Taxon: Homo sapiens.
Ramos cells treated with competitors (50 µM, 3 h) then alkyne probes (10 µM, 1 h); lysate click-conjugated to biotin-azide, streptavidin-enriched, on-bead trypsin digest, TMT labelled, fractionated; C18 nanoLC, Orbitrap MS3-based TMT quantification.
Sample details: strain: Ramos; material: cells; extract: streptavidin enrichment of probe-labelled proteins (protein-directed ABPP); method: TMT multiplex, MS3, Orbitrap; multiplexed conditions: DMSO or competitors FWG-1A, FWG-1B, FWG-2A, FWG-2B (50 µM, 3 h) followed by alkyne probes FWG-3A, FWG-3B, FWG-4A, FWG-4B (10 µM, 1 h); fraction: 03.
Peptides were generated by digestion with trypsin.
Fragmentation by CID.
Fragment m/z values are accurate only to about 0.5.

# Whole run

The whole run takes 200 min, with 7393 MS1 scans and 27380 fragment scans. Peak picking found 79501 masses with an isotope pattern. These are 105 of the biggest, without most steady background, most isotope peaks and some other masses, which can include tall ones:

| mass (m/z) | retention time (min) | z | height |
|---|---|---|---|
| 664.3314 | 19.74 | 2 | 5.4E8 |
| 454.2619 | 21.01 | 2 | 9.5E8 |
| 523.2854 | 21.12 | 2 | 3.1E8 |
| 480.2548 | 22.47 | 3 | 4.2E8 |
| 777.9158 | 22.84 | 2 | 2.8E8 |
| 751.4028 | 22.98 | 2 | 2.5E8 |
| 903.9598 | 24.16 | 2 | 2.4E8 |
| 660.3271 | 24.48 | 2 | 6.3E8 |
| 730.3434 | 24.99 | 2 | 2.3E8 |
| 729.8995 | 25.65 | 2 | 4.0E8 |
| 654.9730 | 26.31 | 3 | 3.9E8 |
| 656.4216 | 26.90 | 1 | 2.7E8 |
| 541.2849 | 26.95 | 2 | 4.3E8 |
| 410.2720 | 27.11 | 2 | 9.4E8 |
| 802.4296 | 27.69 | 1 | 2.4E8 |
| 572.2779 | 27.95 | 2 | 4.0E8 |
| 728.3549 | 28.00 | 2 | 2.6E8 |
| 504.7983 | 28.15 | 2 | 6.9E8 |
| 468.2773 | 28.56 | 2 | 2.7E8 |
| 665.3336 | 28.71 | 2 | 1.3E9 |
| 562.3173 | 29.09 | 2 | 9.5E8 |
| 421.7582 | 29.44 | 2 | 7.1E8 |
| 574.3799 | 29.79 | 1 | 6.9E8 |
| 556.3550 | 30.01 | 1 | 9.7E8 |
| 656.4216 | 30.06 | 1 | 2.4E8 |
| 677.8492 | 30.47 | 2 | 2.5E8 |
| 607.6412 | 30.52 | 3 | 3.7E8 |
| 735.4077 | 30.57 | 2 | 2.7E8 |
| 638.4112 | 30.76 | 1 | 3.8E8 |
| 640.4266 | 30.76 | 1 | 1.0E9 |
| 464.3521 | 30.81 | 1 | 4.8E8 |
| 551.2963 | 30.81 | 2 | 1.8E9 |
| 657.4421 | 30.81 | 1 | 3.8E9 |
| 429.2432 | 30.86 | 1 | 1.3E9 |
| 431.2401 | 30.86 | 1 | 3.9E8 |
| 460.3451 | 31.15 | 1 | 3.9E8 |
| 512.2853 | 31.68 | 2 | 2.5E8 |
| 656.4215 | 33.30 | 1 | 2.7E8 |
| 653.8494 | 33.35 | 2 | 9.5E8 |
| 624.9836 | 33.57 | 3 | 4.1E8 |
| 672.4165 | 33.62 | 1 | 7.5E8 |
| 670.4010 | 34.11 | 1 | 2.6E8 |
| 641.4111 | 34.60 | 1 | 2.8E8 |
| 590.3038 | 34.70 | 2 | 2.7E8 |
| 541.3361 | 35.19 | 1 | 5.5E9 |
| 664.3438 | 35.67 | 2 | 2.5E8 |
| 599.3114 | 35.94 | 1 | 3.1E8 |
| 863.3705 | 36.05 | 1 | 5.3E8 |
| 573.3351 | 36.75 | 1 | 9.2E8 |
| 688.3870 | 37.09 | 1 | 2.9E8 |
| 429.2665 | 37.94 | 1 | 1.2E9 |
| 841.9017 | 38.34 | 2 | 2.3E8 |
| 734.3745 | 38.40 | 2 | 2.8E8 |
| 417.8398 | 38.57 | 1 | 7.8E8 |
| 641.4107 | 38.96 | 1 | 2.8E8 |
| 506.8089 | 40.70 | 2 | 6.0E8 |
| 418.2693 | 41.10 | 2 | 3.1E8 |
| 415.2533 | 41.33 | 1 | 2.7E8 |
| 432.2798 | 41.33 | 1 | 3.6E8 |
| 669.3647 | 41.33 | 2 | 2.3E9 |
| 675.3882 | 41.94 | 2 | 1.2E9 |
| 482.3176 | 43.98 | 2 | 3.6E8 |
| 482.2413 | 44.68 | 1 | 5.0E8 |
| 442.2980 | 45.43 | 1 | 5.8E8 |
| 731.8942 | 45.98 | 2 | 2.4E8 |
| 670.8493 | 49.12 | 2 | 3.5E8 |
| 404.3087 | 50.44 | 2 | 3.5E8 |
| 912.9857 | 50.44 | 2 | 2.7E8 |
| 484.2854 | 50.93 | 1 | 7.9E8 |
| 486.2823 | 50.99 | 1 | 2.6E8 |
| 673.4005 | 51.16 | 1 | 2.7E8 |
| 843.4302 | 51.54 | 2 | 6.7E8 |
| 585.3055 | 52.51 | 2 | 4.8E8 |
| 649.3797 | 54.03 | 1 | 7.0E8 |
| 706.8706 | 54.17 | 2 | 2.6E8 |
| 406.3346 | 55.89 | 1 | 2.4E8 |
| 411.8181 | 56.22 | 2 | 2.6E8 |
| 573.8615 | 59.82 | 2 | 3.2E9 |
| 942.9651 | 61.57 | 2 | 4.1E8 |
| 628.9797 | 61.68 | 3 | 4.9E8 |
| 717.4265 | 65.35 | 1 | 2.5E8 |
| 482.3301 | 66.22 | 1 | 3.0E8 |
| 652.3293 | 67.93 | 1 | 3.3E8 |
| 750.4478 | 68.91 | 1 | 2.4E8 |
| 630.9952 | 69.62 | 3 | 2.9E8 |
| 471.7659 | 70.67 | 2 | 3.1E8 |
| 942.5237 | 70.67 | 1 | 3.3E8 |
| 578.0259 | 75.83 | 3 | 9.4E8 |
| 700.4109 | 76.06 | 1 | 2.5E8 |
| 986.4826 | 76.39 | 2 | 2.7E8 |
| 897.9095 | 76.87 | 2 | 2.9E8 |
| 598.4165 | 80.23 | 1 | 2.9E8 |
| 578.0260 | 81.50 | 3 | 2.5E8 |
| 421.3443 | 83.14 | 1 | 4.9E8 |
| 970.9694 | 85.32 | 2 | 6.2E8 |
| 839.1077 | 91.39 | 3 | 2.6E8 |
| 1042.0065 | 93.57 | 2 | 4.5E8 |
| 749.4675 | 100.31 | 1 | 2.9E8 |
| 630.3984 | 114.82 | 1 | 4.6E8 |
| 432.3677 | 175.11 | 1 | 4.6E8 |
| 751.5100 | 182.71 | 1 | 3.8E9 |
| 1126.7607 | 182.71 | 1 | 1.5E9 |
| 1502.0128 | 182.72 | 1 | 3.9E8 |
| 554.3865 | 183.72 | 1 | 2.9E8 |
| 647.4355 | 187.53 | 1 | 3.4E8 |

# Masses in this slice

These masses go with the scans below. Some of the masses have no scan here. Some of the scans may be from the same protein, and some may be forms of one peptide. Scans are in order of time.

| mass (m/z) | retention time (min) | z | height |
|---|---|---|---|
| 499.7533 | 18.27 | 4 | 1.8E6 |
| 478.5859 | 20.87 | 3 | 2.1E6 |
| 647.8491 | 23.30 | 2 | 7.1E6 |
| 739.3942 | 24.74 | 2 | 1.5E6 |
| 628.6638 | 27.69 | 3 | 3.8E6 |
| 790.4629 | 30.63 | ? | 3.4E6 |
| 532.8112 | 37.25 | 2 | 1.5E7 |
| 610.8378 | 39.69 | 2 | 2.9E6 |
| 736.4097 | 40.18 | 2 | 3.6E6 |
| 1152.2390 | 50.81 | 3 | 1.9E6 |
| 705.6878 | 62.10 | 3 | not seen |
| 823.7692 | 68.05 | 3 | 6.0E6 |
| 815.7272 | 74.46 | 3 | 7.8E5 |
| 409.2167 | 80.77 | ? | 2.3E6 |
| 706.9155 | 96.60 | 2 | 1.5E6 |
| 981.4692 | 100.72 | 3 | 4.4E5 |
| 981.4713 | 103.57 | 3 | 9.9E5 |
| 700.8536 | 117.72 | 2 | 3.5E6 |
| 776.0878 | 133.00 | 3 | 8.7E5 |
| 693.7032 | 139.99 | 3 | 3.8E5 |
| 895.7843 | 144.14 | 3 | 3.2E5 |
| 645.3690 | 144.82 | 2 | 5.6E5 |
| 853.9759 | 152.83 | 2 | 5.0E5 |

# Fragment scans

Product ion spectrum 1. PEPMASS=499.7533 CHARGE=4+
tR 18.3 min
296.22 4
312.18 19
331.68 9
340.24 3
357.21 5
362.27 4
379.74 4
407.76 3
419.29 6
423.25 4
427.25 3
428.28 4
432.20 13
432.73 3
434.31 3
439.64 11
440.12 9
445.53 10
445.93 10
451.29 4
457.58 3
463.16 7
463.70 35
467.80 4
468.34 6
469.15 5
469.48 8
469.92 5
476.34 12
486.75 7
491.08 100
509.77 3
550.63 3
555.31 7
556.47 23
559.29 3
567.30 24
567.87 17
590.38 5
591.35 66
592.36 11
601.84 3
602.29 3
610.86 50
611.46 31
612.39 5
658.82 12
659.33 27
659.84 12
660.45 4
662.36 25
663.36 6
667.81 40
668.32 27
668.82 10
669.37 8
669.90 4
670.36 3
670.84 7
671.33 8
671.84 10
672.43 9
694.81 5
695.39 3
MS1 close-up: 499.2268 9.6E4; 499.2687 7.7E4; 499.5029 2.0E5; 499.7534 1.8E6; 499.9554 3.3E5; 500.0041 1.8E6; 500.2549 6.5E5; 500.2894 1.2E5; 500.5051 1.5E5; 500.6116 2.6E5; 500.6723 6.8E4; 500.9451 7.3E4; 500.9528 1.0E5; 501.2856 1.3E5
Best match: [+304.2071]-GGGDANSDRPPLQDHR - confident
Protein: RNA polymerase II-associated protein 1 (RPAP1, Q9BWH6)
Fragment ions:
312.18 y2
427.25 y3
555.31 y4
668.32 y5
567.30 y9 2+
610.86 y10 2+
667.81 y11 2+
445.93 y11 3+
362.27 b1
419.29 b2
476.34 b3
591.35 b4
662.36 b5
592.36 b4 13C
663.36 b5 13C

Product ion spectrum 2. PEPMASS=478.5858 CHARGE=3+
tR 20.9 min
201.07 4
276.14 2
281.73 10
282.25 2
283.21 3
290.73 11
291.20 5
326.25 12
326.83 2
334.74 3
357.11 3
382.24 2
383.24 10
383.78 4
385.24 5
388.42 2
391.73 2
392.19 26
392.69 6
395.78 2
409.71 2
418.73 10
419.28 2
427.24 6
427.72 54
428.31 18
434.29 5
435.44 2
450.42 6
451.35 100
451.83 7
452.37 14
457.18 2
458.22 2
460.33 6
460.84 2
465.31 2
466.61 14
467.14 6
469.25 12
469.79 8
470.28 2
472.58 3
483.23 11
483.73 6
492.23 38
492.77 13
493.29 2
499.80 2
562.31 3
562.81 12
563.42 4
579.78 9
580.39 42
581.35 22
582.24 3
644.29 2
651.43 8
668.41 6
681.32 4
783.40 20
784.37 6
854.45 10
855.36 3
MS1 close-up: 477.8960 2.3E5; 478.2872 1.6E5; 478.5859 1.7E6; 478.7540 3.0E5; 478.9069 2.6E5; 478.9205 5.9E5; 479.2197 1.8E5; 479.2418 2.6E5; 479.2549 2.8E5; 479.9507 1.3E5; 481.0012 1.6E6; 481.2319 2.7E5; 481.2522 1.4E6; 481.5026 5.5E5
Best match: [+304.2071]-M[+15.9949]EGSEEK[+304.2071] - likely
Protein: Pseudouridylate synthase TRUB2, mitochondrial (TRUB2, O95900), if the peptide is right
Fragment ions:
451.35 y1
580.39 y2
290.73 y2 2+
427.24 y5 2+
854.45 b5
434.29 y1-NH3
492.23 b6 2+ or y6 2+
855.36 b5 13C

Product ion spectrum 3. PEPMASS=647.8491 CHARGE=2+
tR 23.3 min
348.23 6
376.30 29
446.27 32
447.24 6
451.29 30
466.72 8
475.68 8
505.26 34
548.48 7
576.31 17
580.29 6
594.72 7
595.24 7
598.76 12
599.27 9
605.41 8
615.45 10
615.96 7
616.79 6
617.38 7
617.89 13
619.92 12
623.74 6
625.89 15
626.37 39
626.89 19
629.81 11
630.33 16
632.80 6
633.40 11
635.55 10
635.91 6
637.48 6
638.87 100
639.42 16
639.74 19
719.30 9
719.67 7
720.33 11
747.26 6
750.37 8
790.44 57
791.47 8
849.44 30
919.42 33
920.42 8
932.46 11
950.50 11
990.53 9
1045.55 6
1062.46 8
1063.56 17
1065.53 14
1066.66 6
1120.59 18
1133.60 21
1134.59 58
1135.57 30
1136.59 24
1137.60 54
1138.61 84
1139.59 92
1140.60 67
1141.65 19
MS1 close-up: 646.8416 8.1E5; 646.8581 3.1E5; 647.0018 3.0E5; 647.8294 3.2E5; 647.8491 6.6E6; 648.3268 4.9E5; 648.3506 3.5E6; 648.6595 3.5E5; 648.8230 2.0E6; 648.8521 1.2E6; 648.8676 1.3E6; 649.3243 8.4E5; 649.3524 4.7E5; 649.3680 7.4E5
Best match: [+304.2071]-AEAGSETLGR - confident
Protein: Protein TASOR 2 (TASOR2, Q5VWN6)
Fragment ions:
446.27 y4
719.30 y7
790.44 y8
919.42 y9
376.30 b1
505.26 b2
576.31 b3
633.40 b4
720.33 b5
849.44 b6
950.50 b7
1063.56 b8
1120.59 b9
615.45 b4-H2O
932.46 b7-H2O
1045.55 b8-H2O
348.23 a1
548.48 a3
605.41 a4
638.87 prec-H2O 2+
447.24 y4 13C
791.47 y8 13C
920.42 y9 13C

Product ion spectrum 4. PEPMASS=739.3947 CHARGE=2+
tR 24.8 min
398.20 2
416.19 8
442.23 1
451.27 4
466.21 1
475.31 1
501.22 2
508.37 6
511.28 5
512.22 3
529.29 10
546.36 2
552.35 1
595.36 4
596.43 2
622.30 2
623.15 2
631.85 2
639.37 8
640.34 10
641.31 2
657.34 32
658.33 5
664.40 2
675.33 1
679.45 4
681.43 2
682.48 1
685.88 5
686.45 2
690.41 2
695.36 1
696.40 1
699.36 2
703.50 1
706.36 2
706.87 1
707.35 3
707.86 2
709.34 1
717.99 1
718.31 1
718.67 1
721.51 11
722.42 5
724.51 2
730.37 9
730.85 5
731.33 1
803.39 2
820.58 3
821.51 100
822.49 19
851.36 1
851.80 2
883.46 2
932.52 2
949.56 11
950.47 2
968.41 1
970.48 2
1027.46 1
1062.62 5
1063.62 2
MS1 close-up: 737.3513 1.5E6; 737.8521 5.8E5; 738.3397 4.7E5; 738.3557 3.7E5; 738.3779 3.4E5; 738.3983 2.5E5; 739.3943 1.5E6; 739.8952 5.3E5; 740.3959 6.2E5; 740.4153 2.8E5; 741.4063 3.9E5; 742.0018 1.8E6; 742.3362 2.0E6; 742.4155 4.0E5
Best match: NTAELQPESGK[+304.2071] - confident
Protein: Protein phosphatase 1G (PPM1G, O15355)
Fragment ions:
451.27 y1
508.37 y2
595.36 y3
821.51 y5
949.56 y6
1062.62 y7
631.85 y9 2+
416.19 b4
529.29 b5
657.34 b6
707.35 y4-NH3
932.52 y6-NH3
511.28 b5-H2O
639.37 b6-H2O
640.34 b6-NH3
730.37 prec-H2O 2+
641.31 b6-NH3 13C
658.33 b6 13C
822.49 y5 13C
950.47 y6 13C
1063.62 y7 13C

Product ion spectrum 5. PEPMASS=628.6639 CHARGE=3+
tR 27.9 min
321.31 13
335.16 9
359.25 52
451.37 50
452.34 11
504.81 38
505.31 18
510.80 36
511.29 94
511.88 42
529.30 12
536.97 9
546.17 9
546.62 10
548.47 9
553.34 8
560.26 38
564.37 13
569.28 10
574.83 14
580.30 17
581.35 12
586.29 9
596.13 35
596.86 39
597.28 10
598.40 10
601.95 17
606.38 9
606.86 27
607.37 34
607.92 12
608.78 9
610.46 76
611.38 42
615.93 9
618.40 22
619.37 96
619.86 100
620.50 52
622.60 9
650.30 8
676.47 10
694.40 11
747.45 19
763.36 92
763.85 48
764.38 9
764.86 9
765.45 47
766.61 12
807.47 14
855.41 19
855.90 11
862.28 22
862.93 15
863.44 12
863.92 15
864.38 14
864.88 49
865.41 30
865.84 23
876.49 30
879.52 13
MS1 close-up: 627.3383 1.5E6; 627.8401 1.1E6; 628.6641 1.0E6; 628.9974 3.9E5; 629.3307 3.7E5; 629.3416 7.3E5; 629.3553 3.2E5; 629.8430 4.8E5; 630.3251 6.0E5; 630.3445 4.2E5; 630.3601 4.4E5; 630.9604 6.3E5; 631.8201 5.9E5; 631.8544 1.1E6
Best match: [+304.2071]-SPEEESRPPPDLAR - confident
Protein: RNA polymerase II-associated protein 1 (RPAP1, Q9BWH6)
Fragment ions:
359.25 y3
765.45 y7
504.81 y9 2+
569.28 y10 2+
618.40 b3
747.45 b4
876.49 b5
560.26 b7 2+
763.36 b11 2+
855.41 b13 2+
553.34 y5-H2O
766.61 y7 13C

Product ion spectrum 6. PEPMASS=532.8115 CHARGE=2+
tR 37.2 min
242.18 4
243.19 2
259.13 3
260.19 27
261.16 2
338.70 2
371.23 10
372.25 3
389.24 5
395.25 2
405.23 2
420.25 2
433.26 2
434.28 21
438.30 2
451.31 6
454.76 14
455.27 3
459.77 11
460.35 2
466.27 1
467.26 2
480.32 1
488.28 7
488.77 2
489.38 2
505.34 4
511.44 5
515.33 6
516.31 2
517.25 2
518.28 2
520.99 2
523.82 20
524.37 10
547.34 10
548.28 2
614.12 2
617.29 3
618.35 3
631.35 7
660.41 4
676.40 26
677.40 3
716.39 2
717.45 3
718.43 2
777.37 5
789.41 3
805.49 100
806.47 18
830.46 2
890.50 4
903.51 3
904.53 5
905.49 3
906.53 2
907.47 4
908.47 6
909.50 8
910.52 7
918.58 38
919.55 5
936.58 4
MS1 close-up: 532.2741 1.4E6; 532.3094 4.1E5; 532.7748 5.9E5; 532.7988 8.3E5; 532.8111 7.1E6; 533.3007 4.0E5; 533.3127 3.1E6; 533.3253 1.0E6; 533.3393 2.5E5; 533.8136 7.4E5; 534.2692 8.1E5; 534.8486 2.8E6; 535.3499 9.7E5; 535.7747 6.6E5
Best match: not identified

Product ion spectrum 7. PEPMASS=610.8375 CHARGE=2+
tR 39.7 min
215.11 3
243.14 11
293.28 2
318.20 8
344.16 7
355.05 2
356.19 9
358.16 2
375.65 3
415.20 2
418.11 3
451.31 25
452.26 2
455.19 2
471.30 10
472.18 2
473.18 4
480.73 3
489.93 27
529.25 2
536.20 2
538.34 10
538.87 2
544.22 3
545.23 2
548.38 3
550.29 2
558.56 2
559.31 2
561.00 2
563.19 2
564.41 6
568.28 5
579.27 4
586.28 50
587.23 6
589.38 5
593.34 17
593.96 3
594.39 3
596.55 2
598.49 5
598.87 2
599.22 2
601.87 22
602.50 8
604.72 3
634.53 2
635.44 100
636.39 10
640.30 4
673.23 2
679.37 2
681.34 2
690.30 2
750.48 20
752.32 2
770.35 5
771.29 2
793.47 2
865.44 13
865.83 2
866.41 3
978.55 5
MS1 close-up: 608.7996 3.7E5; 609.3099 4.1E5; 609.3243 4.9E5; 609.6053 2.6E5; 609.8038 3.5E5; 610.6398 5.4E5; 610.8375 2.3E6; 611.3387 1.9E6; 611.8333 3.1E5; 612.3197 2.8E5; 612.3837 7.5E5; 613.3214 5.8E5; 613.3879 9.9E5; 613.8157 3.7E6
Best match: LELDDPSK[+304.2071] - confident
Protein: Acetyl-CoA carboxylase 2 (ACACB, O00763)
Fragment ions:
451.31 y1
538.34 y2
635.44 y3
750.48 y4
865.44 y5
978.55 y6
489.93 y6 2+
243.14 b2
356.19 b3
471.30 b4
586.28 b5
770.35 b7
568.28 b5-H2O
215.11 a2
601.87 prec-H2O 2+
452.26 y1 13C
472.18 b4 13C
587.23 b5 13C
636.39 y3 13C
771.29 b7 13C

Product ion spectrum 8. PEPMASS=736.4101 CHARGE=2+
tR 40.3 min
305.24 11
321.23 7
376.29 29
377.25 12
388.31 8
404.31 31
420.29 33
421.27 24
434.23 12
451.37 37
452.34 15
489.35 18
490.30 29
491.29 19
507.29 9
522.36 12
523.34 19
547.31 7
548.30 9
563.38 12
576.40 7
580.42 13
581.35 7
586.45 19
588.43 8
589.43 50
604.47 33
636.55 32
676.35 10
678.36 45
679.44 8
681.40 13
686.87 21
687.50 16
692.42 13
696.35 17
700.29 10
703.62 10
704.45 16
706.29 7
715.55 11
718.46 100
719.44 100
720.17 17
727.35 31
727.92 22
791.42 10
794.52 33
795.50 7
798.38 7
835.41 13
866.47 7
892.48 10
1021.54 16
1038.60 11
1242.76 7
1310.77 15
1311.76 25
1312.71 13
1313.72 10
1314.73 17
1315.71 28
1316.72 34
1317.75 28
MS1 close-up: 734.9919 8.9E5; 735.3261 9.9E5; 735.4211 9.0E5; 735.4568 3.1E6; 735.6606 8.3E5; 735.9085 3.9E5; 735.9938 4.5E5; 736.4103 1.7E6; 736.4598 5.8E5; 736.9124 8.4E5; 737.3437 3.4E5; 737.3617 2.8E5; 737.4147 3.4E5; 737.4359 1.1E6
Best match: [+304.2071]-EEDLTEK[+304.2071] - probable; or [+304.2071]-EDEITEK[+304.2071] - unlikely
The evidence is split between these peptides.
Protein: Cystathionine beta-synthase (CBS, P35520)
Fragment ions, assuming the first:
451.37 y1
580.42 y2
681.40 y3
794.52 y4
1038.60 y6
434.23 b1
563.38 b2
678.36 b3
791.42 b4
892.48 b5
1021.54 b6
727.35 prec-H2O 2+
452.34 y1 13C
679.44 b3 13C
795.50 y4 13C

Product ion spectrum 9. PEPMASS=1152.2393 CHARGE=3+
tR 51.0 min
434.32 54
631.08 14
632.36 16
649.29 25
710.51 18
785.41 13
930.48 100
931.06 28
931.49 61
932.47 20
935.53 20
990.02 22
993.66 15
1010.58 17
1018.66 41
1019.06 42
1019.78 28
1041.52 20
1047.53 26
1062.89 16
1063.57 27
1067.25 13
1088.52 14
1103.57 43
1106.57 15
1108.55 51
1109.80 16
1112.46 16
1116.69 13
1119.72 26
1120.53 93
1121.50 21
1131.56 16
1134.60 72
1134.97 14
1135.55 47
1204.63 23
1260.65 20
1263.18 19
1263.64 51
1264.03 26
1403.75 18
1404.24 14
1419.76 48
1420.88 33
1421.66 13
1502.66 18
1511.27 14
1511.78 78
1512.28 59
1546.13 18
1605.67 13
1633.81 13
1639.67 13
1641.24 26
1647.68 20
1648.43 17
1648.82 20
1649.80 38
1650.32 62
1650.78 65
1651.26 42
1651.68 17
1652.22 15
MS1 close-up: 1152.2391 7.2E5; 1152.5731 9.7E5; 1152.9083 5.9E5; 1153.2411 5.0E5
Best match: [+304.2071]-EPTSSEQGGLEGSGSAAGEGK[+304.2071]PALSEEER - probable
Protein: UBX domain-containing protein 1 (UBXN1, Q04323)
Fragment ions:
649.29 y5
930.48 y8
990.02 y17 2+
1260.65 y23 2+
1511.27 y28 2+
434.32 b1
632.36 b3
935.53 b6
1063.57 b7
1120.53 b8
1263.18 b21 2+
1641.24 b28 2+
1103.57 b8-NH3
710.51 y10 2+ or b11 2+
1018.66 y18 2+ or b19 2+
1419.76 y10 or b11
1121.50 b8 13C

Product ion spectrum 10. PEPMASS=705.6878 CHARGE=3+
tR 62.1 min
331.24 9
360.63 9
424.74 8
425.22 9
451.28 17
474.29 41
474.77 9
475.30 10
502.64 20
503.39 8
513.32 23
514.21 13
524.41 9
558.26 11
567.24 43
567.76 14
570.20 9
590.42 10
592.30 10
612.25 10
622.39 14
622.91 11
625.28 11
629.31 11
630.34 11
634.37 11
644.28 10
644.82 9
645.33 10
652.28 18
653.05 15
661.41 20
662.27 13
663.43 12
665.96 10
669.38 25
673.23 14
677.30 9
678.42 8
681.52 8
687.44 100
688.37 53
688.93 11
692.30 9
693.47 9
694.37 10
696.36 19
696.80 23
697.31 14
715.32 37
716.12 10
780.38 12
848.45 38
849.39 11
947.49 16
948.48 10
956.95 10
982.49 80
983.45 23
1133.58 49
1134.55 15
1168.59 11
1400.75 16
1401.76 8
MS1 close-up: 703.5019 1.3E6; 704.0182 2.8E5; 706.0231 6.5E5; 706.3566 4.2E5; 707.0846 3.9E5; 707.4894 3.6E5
Best match: [+304.2071]-GTEAGQVGEPGIPTGEAGPS - probable
Protein: Protein phosphatase 1G (PPM1G, O15355)
Fragment ions:
331.24 y4
715.32 y8
982.49 y11
1168.59 y13
592.30 b3
848.45 b6
947.49 b7
474.29 b7 2+
1133.58 b9
567.24 b9 2+
644.28 b11 2+
1400.75 b12
956.95 b18 2+
645.33 b4-H2O
716.12 y8 13C
849.39 b6 13C
948.48 b7 13C
983.45 y11 13C
1134.55 b9 13C
1401.76 b12 13C

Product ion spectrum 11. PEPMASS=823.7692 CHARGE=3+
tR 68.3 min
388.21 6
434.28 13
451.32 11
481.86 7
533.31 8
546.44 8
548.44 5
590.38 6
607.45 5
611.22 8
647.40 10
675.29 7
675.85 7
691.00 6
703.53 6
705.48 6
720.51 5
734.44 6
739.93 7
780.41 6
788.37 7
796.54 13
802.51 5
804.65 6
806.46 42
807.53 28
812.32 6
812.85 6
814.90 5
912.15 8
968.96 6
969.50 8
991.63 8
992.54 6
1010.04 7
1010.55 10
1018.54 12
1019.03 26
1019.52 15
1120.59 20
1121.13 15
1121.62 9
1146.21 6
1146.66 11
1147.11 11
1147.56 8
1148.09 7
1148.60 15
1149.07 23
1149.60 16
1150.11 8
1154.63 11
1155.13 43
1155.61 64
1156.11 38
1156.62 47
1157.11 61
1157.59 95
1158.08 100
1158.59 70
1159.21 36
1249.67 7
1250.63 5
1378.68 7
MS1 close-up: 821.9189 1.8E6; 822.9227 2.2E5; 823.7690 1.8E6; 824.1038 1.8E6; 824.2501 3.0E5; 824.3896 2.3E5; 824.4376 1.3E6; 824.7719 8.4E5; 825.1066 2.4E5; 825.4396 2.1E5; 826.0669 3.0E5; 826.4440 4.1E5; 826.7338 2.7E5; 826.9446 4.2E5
Best match: [+304.2071]-EVNSQEEEEEELLRK[+304.2071] - probable
Protein: BRCA1-A complex subunit RAP80 (UIMC1, Q96RL1)
Fragment ions:
451.32 y1
607.45 y2
720.51 y3
481.86 y5 2+
546.44 y6 2+
611.22 y7 2+
675.29 y8 2+
739.93 y9 2+
804.65 y10 2+
912.15 y12 2+
968.96 y13 2+
1018.54 y14 2+
434.28 b1
533.31 b2
647.40 b3
734.44 b4
991.63 b6
1120.59 b7
1249.67 b8
1378.68 b9
590.38 y2-NH3
703.53 y3-NH3
992.54 b6 13C
1250.63 b8 13C

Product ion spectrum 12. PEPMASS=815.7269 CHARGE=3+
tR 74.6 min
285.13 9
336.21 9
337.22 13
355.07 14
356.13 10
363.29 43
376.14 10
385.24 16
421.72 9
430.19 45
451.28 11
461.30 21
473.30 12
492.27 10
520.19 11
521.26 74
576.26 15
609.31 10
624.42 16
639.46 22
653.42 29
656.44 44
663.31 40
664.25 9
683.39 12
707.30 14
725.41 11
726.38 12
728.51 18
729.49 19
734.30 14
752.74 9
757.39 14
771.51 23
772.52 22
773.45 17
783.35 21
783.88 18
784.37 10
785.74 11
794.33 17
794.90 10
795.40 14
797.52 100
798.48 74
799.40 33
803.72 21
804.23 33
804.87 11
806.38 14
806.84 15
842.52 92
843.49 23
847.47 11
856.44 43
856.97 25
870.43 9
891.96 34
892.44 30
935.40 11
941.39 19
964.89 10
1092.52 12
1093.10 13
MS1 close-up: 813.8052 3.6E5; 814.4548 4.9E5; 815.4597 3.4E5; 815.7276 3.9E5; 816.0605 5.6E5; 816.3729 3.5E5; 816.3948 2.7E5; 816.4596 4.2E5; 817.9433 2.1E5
Best match: [+304.2071]-GVPNGIPAEDSEQLASGQEAGD - probable
Protein: Integrin alpha-L (ITGAL, P20701)
Fragment ions:
576.26 y6
663.31 y7
734.30 y8
847.47 y9
461.30 b2
729.49 b5
842.52 b6
856.44 b14 2+
891.96 b15 2+
1092.52 b19 2+
664.25 y7 13C
843.49 b6 13C

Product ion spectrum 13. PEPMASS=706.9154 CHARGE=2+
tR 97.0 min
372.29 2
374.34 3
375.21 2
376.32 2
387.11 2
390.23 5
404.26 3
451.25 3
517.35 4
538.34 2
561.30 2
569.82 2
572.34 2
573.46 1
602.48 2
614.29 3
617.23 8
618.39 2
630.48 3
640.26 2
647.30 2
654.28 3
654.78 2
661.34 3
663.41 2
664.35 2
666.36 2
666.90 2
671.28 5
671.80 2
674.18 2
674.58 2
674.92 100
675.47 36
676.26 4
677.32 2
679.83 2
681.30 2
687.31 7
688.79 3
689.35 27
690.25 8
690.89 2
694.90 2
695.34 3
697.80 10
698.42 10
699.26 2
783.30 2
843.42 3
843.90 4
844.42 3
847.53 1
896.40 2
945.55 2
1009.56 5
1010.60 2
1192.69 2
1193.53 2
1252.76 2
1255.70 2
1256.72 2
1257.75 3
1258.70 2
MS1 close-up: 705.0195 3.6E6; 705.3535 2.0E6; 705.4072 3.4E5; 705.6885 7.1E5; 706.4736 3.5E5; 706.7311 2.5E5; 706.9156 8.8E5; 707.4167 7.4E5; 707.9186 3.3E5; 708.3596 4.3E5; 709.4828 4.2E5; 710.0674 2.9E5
Best match: [+304.2071]-VLIFTQMTR - unlikely; or [+304.2071]-VLIFSQM[+15.9949]VR - unlikely
The evidence is split between these peptides.
Fragment ions, assuming the first:
783.30 y6
1009.56 y8
404.26 b1
630.48 b3
390.23 y3-NH3
376.32 a1
697.80 prec-H2O 2+
1010.60 y8 13C

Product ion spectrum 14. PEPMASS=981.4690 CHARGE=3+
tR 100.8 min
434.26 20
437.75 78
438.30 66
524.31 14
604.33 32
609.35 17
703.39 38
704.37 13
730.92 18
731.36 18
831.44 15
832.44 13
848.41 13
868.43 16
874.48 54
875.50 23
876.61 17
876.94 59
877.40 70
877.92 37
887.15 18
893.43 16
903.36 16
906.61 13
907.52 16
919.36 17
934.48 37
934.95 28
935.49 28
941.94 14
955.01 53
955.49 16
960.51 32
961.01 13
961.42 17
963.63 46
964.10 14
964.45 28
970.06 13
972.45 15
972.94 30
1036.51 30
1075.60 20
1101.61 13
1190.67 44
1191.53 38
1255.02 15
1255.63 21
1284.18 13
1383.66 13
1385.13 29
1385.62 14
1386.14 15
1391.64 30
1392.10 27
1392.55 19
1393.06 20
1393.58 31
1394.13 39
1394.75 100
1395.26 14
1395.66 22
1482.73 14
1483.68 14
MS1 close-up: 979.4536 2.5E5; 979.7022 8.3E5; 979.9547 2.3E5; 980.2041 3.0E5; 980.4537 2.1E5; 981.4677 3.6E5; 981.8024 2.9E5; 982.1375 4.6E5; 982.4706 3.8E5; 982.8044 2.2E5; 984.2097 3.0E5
Best match: [+304.2071]-EGIVQEDDYENEVEDFGELRPR - confident
Protein: TPR and ankyrin repeat-containing protein 1 (TRANK1, O15050)
Fragment ions:
874.48 y7
437.75 y7 2+
609.35 y10 2+
730.92 y12 2+
877.40 y14 2+
934.48 y15 2+
1255.02 y21 2+
434.26 b1
604.33 b3
703.39 b4
831.44 b5
960.51 b6
1075.60 b7
1190.67 b8
1482.73 b10
1385.13 b21 2+
524.31 y4-NH3
972.45 y8-NH3
704.37 b4 13C
875.50 y7 13C
1191.53 b8 13C
1483.68 b10 13C

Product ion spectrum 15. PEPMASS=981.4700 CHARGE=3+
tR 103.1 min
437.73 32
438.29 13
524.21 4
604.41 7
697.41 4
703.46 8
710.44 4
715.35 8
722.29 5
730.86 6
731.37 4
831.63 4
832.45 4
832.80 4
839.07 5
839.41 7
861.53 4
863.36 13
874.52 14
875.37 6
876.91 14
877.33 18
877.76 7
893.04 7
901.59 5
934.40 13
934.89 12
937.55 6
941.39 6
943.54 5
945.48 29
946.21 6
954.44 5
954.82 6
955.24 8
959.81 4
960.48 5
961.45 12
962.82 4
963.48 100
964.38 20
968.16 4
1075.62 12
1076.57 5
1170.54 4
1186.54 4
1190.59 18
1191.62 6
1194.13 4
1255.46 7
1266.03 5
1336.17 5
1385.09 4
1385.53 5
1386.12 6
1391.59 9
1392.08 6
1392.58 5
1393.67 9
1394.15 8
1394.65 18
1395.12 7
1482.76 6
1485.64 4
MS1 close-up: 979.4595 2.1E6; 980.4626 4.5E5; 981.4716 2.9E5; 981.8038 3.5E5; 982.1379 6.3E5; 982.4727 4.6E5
Same precursor as scan 14, but 2 min later. Shared peaks include scan 14's b7, b8, b10, y7, y7 2+, y12 2+, y14 2+ and y15 2+.
Best match: [+304.2071]-EGIVQEDDYENEVEDFGELRPR - confident
Protein: TPR and ankyrin repeat-containing protein 1 (TRANK1, O15050)
Fragment ions:
874.52 y7
437.73 y7 2+
730.86 y12 2+
877.33 y14 2+
934.40 y15 2+
604.41 b3
703.46 b4
960.48 b6
1075.62 b7
1190.59 b8
1482.76 b10
863.36 b12 2+
1336.17 b20 2+
710.44 y6-NH3
943.54 b6-NH3
875.37 y7 13C
1076.57 b7 13C
1191.62 b8 13C

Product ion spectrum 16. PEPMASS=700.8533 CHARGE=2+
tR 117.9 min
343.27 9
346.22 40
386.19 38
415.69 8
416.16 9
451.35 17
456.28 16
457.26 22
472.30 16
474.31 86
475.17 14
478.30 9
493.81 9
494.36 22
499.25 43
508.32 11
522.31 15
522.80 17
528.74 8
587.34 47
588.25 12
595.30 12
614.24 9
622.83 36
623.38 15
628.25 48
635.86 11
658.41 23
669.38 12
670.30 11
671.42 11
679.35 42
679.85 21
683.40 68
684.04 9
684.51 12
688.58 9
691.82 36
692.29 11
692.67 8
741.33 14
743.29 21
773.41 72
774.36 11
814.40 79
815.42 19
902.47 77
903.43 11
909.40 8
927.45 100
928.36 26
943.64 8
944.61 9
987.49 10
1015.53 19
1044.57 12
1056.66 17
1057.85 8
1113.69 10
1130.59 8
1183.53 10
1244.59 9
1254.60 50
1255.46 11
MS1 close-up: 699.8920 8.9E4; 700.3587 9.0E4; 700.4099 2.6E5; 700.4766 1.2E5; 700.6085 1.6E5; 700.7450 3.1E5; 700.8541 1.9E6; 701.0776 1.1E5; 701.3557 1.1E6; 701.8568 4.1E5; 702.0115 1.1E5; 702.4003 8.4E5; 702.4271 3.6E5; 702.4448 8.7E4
Best match: unknown

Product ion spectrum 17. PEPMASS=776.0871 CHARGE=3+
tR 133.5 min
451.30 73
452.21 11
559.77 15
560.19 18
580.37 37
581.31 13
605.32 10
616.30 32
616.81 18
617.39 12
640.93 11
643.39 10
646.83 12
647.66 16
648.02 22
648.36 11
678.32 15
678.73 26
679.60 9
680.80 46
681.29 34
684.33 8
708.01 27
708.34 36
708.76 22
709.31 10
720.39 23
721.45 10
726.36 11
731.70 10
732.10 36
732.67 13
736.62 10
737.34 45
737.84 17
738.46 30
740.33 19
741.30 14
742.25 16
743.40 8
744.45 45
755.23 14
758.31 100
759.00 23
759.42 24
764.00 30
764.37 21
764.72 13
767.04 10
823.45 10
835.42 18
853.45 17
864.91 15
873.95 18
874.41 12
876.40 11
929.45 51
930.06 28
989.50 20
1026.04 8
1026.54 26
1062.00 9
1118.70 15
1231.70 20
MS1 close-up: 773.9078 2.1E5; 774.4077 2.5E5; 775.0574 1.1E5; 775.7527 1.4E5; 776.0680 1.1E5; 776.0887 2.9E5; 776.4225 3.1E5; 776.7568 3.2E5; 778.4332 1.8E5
Best match: [+304.2071]-EAEELIEIEIDGTEK[+304.2071] - confident
Protein: GA-binding protein alpha chain (GABPA, Q06546)
Fragment ions:
451.30 y1
580.37 y2
738.46 y4
853.45 y5
605.32 y8 2+
726.36 y10 2+
876.40 b5
989.50 b6
559.77 b7 2+
1231.70 b8
616.81 b8 2+
680.80 b9 2+
737.34 b10 2+
823.45 b12 2+
873.95 b13 2+
720.39 y4-H2O
835.42 y5-H2O
929.45 b14-H2O 2+
452.21 y1 13C
581.31 y2 13C
721.45 y4-H2O 13C

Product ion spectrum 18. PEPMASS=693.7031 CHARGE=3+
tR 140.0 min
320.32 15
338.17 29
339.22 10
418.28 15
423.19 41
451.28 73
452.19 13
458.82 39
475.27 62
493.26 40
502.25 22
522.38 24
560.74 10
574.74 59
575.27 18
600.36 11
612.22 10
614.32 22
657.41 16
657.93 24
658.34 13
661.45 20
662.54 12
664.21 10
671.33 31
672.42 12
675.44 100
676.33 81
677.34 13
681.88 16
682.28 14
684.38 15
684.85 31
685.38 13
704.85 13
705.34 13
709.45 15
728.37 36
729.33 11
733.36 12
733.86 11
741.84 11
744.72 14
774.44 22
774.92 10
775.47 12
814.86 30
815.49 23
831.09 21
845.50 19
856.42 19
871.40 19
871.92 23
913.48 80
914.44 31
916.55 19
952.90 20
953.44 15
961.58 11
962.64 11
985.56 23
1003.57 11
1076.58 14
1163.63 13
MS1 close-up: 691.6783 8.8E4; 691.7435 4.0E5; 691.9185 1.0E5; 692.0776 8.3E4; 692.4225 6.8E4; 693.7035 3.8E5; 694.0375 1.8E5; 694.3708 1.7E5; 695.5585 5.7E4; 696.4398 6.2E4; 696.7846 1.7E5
Best match: [+304.2071]-LWAVAASYGQGGYLYR - confident
Protein: RNA polymerase II-associated protein 1 (RPAP1, Q9BWH6)
Fragment ions:
338.17 y2
451.28 y3
614.32 y4
671.33 y5
728.37 y6
856.42 y7
913.48 y8
1076.58 y9
1163.63 y10
418.28 b1
675.44 b3
774.44 b4
845.50 b5
916.55 b6
458.82 b6 2+
1003.57 b7
705.34 b11 2+
733.36 b12 2+
814.86 b13 2+
871.92 b14 2+
952.90 b15 2+
657.41 b3-H2O
985.56 b7-H2O
574.74 b8-H2O 2+
452.19 y3 13C
672.42 y5 13C
729.33 y6 13C
914.44 y8 13C

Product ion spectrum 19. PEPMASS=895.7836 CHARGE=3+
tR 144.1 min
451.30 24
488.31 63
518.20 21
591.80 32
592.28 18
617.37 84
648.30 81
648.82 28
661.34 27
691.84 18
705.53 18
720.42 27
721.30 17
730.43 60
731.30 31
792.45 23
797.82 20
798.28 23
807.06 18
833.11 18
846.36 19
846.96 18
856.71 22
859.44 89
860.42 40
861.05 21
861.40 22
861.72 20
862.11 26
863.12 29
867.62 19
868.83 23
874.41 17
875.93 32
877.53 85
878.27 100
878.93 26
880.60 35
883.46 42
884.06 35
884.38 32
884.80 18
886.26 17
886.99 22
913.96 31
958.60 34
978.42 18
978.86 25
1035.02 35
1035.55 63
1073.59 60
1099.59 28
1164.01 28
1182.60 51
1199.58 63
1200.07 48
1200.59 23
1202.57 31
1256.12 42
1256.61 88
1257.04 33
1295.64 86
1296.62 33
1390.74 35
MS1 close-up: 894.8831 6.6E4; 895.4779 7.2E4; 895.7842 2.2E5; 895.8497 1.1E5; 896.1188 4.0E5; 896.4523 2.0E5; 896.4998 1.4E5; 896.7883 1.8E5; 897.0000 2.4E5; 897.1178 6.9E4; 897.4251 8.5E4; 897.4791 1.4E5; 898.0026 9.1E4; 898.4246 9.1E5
Best match: [+304.2071]-NTSIGEEFISTEDVELEEAIR - confident
Protein: E3 SUMO-protein ligase ZNF451 (ZNF451, Q9Y4E5)
Fragment ions:
488.31 y4
617.37 y5
730.43 y6
859.44 y7
958.60 y8
1073.59 y9
1202.57 y10
1390.74 y12
720.42 b4
1035.55 b7
1182.60 b8
1295.64 b9
691.84 b10 2+
807.06 b12 2+
913.96 b14 2+
978.86 b15 2+
1035.02 b16 2+
1099.59 b17 2+
1164.01 b18 2+
1199.58 b19 2+
1256.61 b20 2+
731.30 y6 13C
860.42 y7 13C
1296.62 b9 13C

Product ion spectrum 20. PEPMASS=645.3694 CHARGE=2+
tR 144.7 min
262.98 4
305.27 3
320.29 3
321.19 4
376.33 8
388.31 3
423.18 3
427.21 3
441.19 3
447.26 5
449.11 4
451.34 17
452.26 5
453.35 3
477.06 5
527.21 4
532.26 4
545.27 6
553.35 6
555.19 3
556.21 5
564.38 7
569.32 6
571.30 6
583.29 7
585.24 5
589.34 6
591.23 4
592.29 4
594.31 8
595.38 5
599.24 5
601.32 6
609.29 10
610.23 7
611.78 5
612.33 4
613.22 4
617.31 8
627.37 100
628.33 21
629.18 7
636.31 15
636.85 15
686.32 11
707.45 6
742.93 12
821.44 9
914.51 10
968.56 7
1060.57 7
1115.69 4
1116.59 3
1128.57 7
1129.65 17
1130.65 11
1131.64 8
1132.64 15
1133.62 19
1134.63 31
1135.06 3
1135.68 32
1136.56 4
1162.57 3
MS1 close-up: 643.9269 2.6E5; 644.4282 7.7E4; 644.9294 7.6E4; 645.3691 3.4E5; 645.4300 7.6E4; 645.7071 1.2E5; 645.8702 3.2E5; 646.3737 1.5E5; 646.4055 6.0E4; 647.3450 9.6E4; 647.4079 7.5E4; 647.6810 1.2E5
Best match: [+304.2071]-AAFLNFFR - probable
Protein: Alanine--tRNA ligase, mitochondrial (AARS2, Q5JTZ9)
Fragment ions:
583.29 y4
914.51 y7
376.33 b1
447.26 b2
594.31 b3
707.45 b4
821.44 b5
968.56 b6
1115.69 b7
451.34 y3-H2O
636.31 prec-H2O 2+

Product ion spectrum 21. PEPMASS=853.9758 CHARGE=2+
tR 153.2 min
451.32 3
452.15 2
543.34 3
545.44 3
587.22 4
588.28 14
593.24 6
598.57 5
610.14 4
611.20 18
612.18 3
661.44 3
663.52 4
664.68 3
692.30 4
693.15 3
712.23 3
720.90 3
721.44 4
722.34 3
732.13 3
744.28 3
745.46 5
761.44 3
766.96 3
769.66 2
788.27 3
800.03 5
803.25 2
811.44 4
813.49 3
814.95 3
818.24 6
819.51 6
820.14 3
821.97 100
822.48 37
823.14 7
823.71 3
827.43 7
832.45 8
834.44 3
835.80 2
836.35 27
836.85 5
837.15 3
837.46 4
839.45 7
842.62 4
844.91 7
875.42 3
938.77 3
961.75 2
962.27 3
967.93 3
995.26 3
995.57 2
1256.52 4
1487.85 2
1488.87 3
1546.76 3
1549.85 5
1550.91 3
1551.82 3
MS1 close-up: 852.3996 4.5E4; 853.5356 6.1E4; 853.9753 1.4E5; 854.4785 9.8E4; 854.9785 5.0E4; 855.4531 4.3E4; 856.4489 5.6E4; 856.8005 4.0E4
Best match: [+304.2071]-M[+15.9949]LFYSFFK[+304.2071] - probable
Protein: U6 snRNA-associated Sm-like protein LSm2 (LSM2, Q9Y333)
Fragment ions:
451.32 y1
598.57 y2
745.46 y3
832.45 y4
995.57 y5
875.42 b4
1256.52 b7

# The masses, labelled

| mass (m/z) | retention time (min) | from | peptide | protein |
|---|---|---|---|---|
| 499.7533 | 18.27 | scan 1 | [+304.2071]-GGGDANSDRPPLQDHR | RPAP1 |
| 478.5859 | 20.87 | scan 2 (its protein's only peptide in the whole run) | [+304.2071]-M[+15.9949]EGSEEK[+304.2071] (uncertain) | TRUB2, if the peptide is right (rests on one peptide) |
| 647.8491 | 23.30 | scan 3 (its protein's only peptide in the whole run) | [+304.2071]-AEAGSETLGR | TASOR2 (rests on one peptide) |
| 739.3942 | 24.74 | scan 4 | NTAELQPESGK[+304.2071] | PPM1G |
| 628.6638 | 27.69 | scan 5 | [+304.2071]-SPEEESRPPPDLAR | RPAP1 |
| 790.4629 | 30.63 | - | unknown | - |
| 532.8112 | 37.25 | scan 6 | unknown | - |
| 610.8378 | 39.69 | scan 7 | LELDDPSK[+304.2071] | ACACB |
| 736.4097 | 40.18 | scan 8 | [+304.2071]-EEDLTEK[+304.2071] | CBS |
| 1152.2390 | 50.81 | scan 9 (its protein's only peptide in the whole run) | [+304.2071]-EPTSSEQGGLEGSGSAAGEGK[+304.2071]PALSEEER | UBXN1 (rests on one peptide) |
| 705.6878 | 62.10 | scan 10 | [+304.2071]-GTEAGQVGEPGIPTGEAGPS | PPM1G |
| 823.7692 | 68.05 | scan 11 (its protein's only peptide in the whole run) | [+304.2071]-EVNSQEEEEEELLRK[+304.2071] | UIMC1 (rests on one peptide) |
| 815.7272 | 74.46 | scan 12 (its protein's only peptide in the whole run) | [+304.2071]-GVPNGIPAEDSEQLASGQEAGD | ITGAL (rests on one peptide) |
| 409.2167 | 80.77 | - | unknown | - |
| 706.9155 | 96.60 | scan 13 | [+304.2071]-VLIFTQMTR (only a guess) | - |
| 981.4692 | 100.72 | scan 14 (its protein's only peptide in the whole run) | [+304.2071]-EGIVQEDDYENEVEDFGELRPR | TRANK1 (rests on one peptide) |
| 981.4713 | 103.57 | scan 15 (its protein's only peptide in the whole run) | [+304.2071]-EGIVQEDDYENEVEDFGELRPR | TRANK1 (rests on one peptide) |
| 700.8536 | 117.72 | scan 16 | unknown | - |
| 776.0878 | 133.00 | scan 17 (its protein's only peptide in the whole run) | [+304.2071]-EAEELIEIEIDGTEK[+304.2071] | GABPA (rests on one peptide) |
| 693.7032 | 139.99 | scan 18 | [+304.2071]-LWAVAASYGQGGYLYR | RPAP1 |
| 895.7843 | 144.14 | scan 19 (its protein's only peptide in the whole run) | [+304.2071]-NTSIGEEFISTEDVELEEAIR | ZNF451 (rests on one peptide) |
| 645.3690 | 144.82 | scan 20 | [+304.2071]-AAFLNFFR | AARS2 |
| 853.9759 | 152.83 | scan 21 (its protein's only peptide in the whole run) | [+304.2071]-M[+15.9949]LFYSFFK[+304.2071] | LSM2 (rests on one peptide) |

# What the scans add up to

- Scans 1, 5 and 18: 3 peptides of RNA polymerase II-associated protein 1 (RPAP1, Q9BWH6). These scans cover residues 39-54, 519-532 and 677-692 of its 1393 residues.
- Scans 4 and 10: 2 peptides of Protein phosphatase 1G (PPM1G, O15355). These scans cover residues 221-240 and 509-519 of its 546 residues.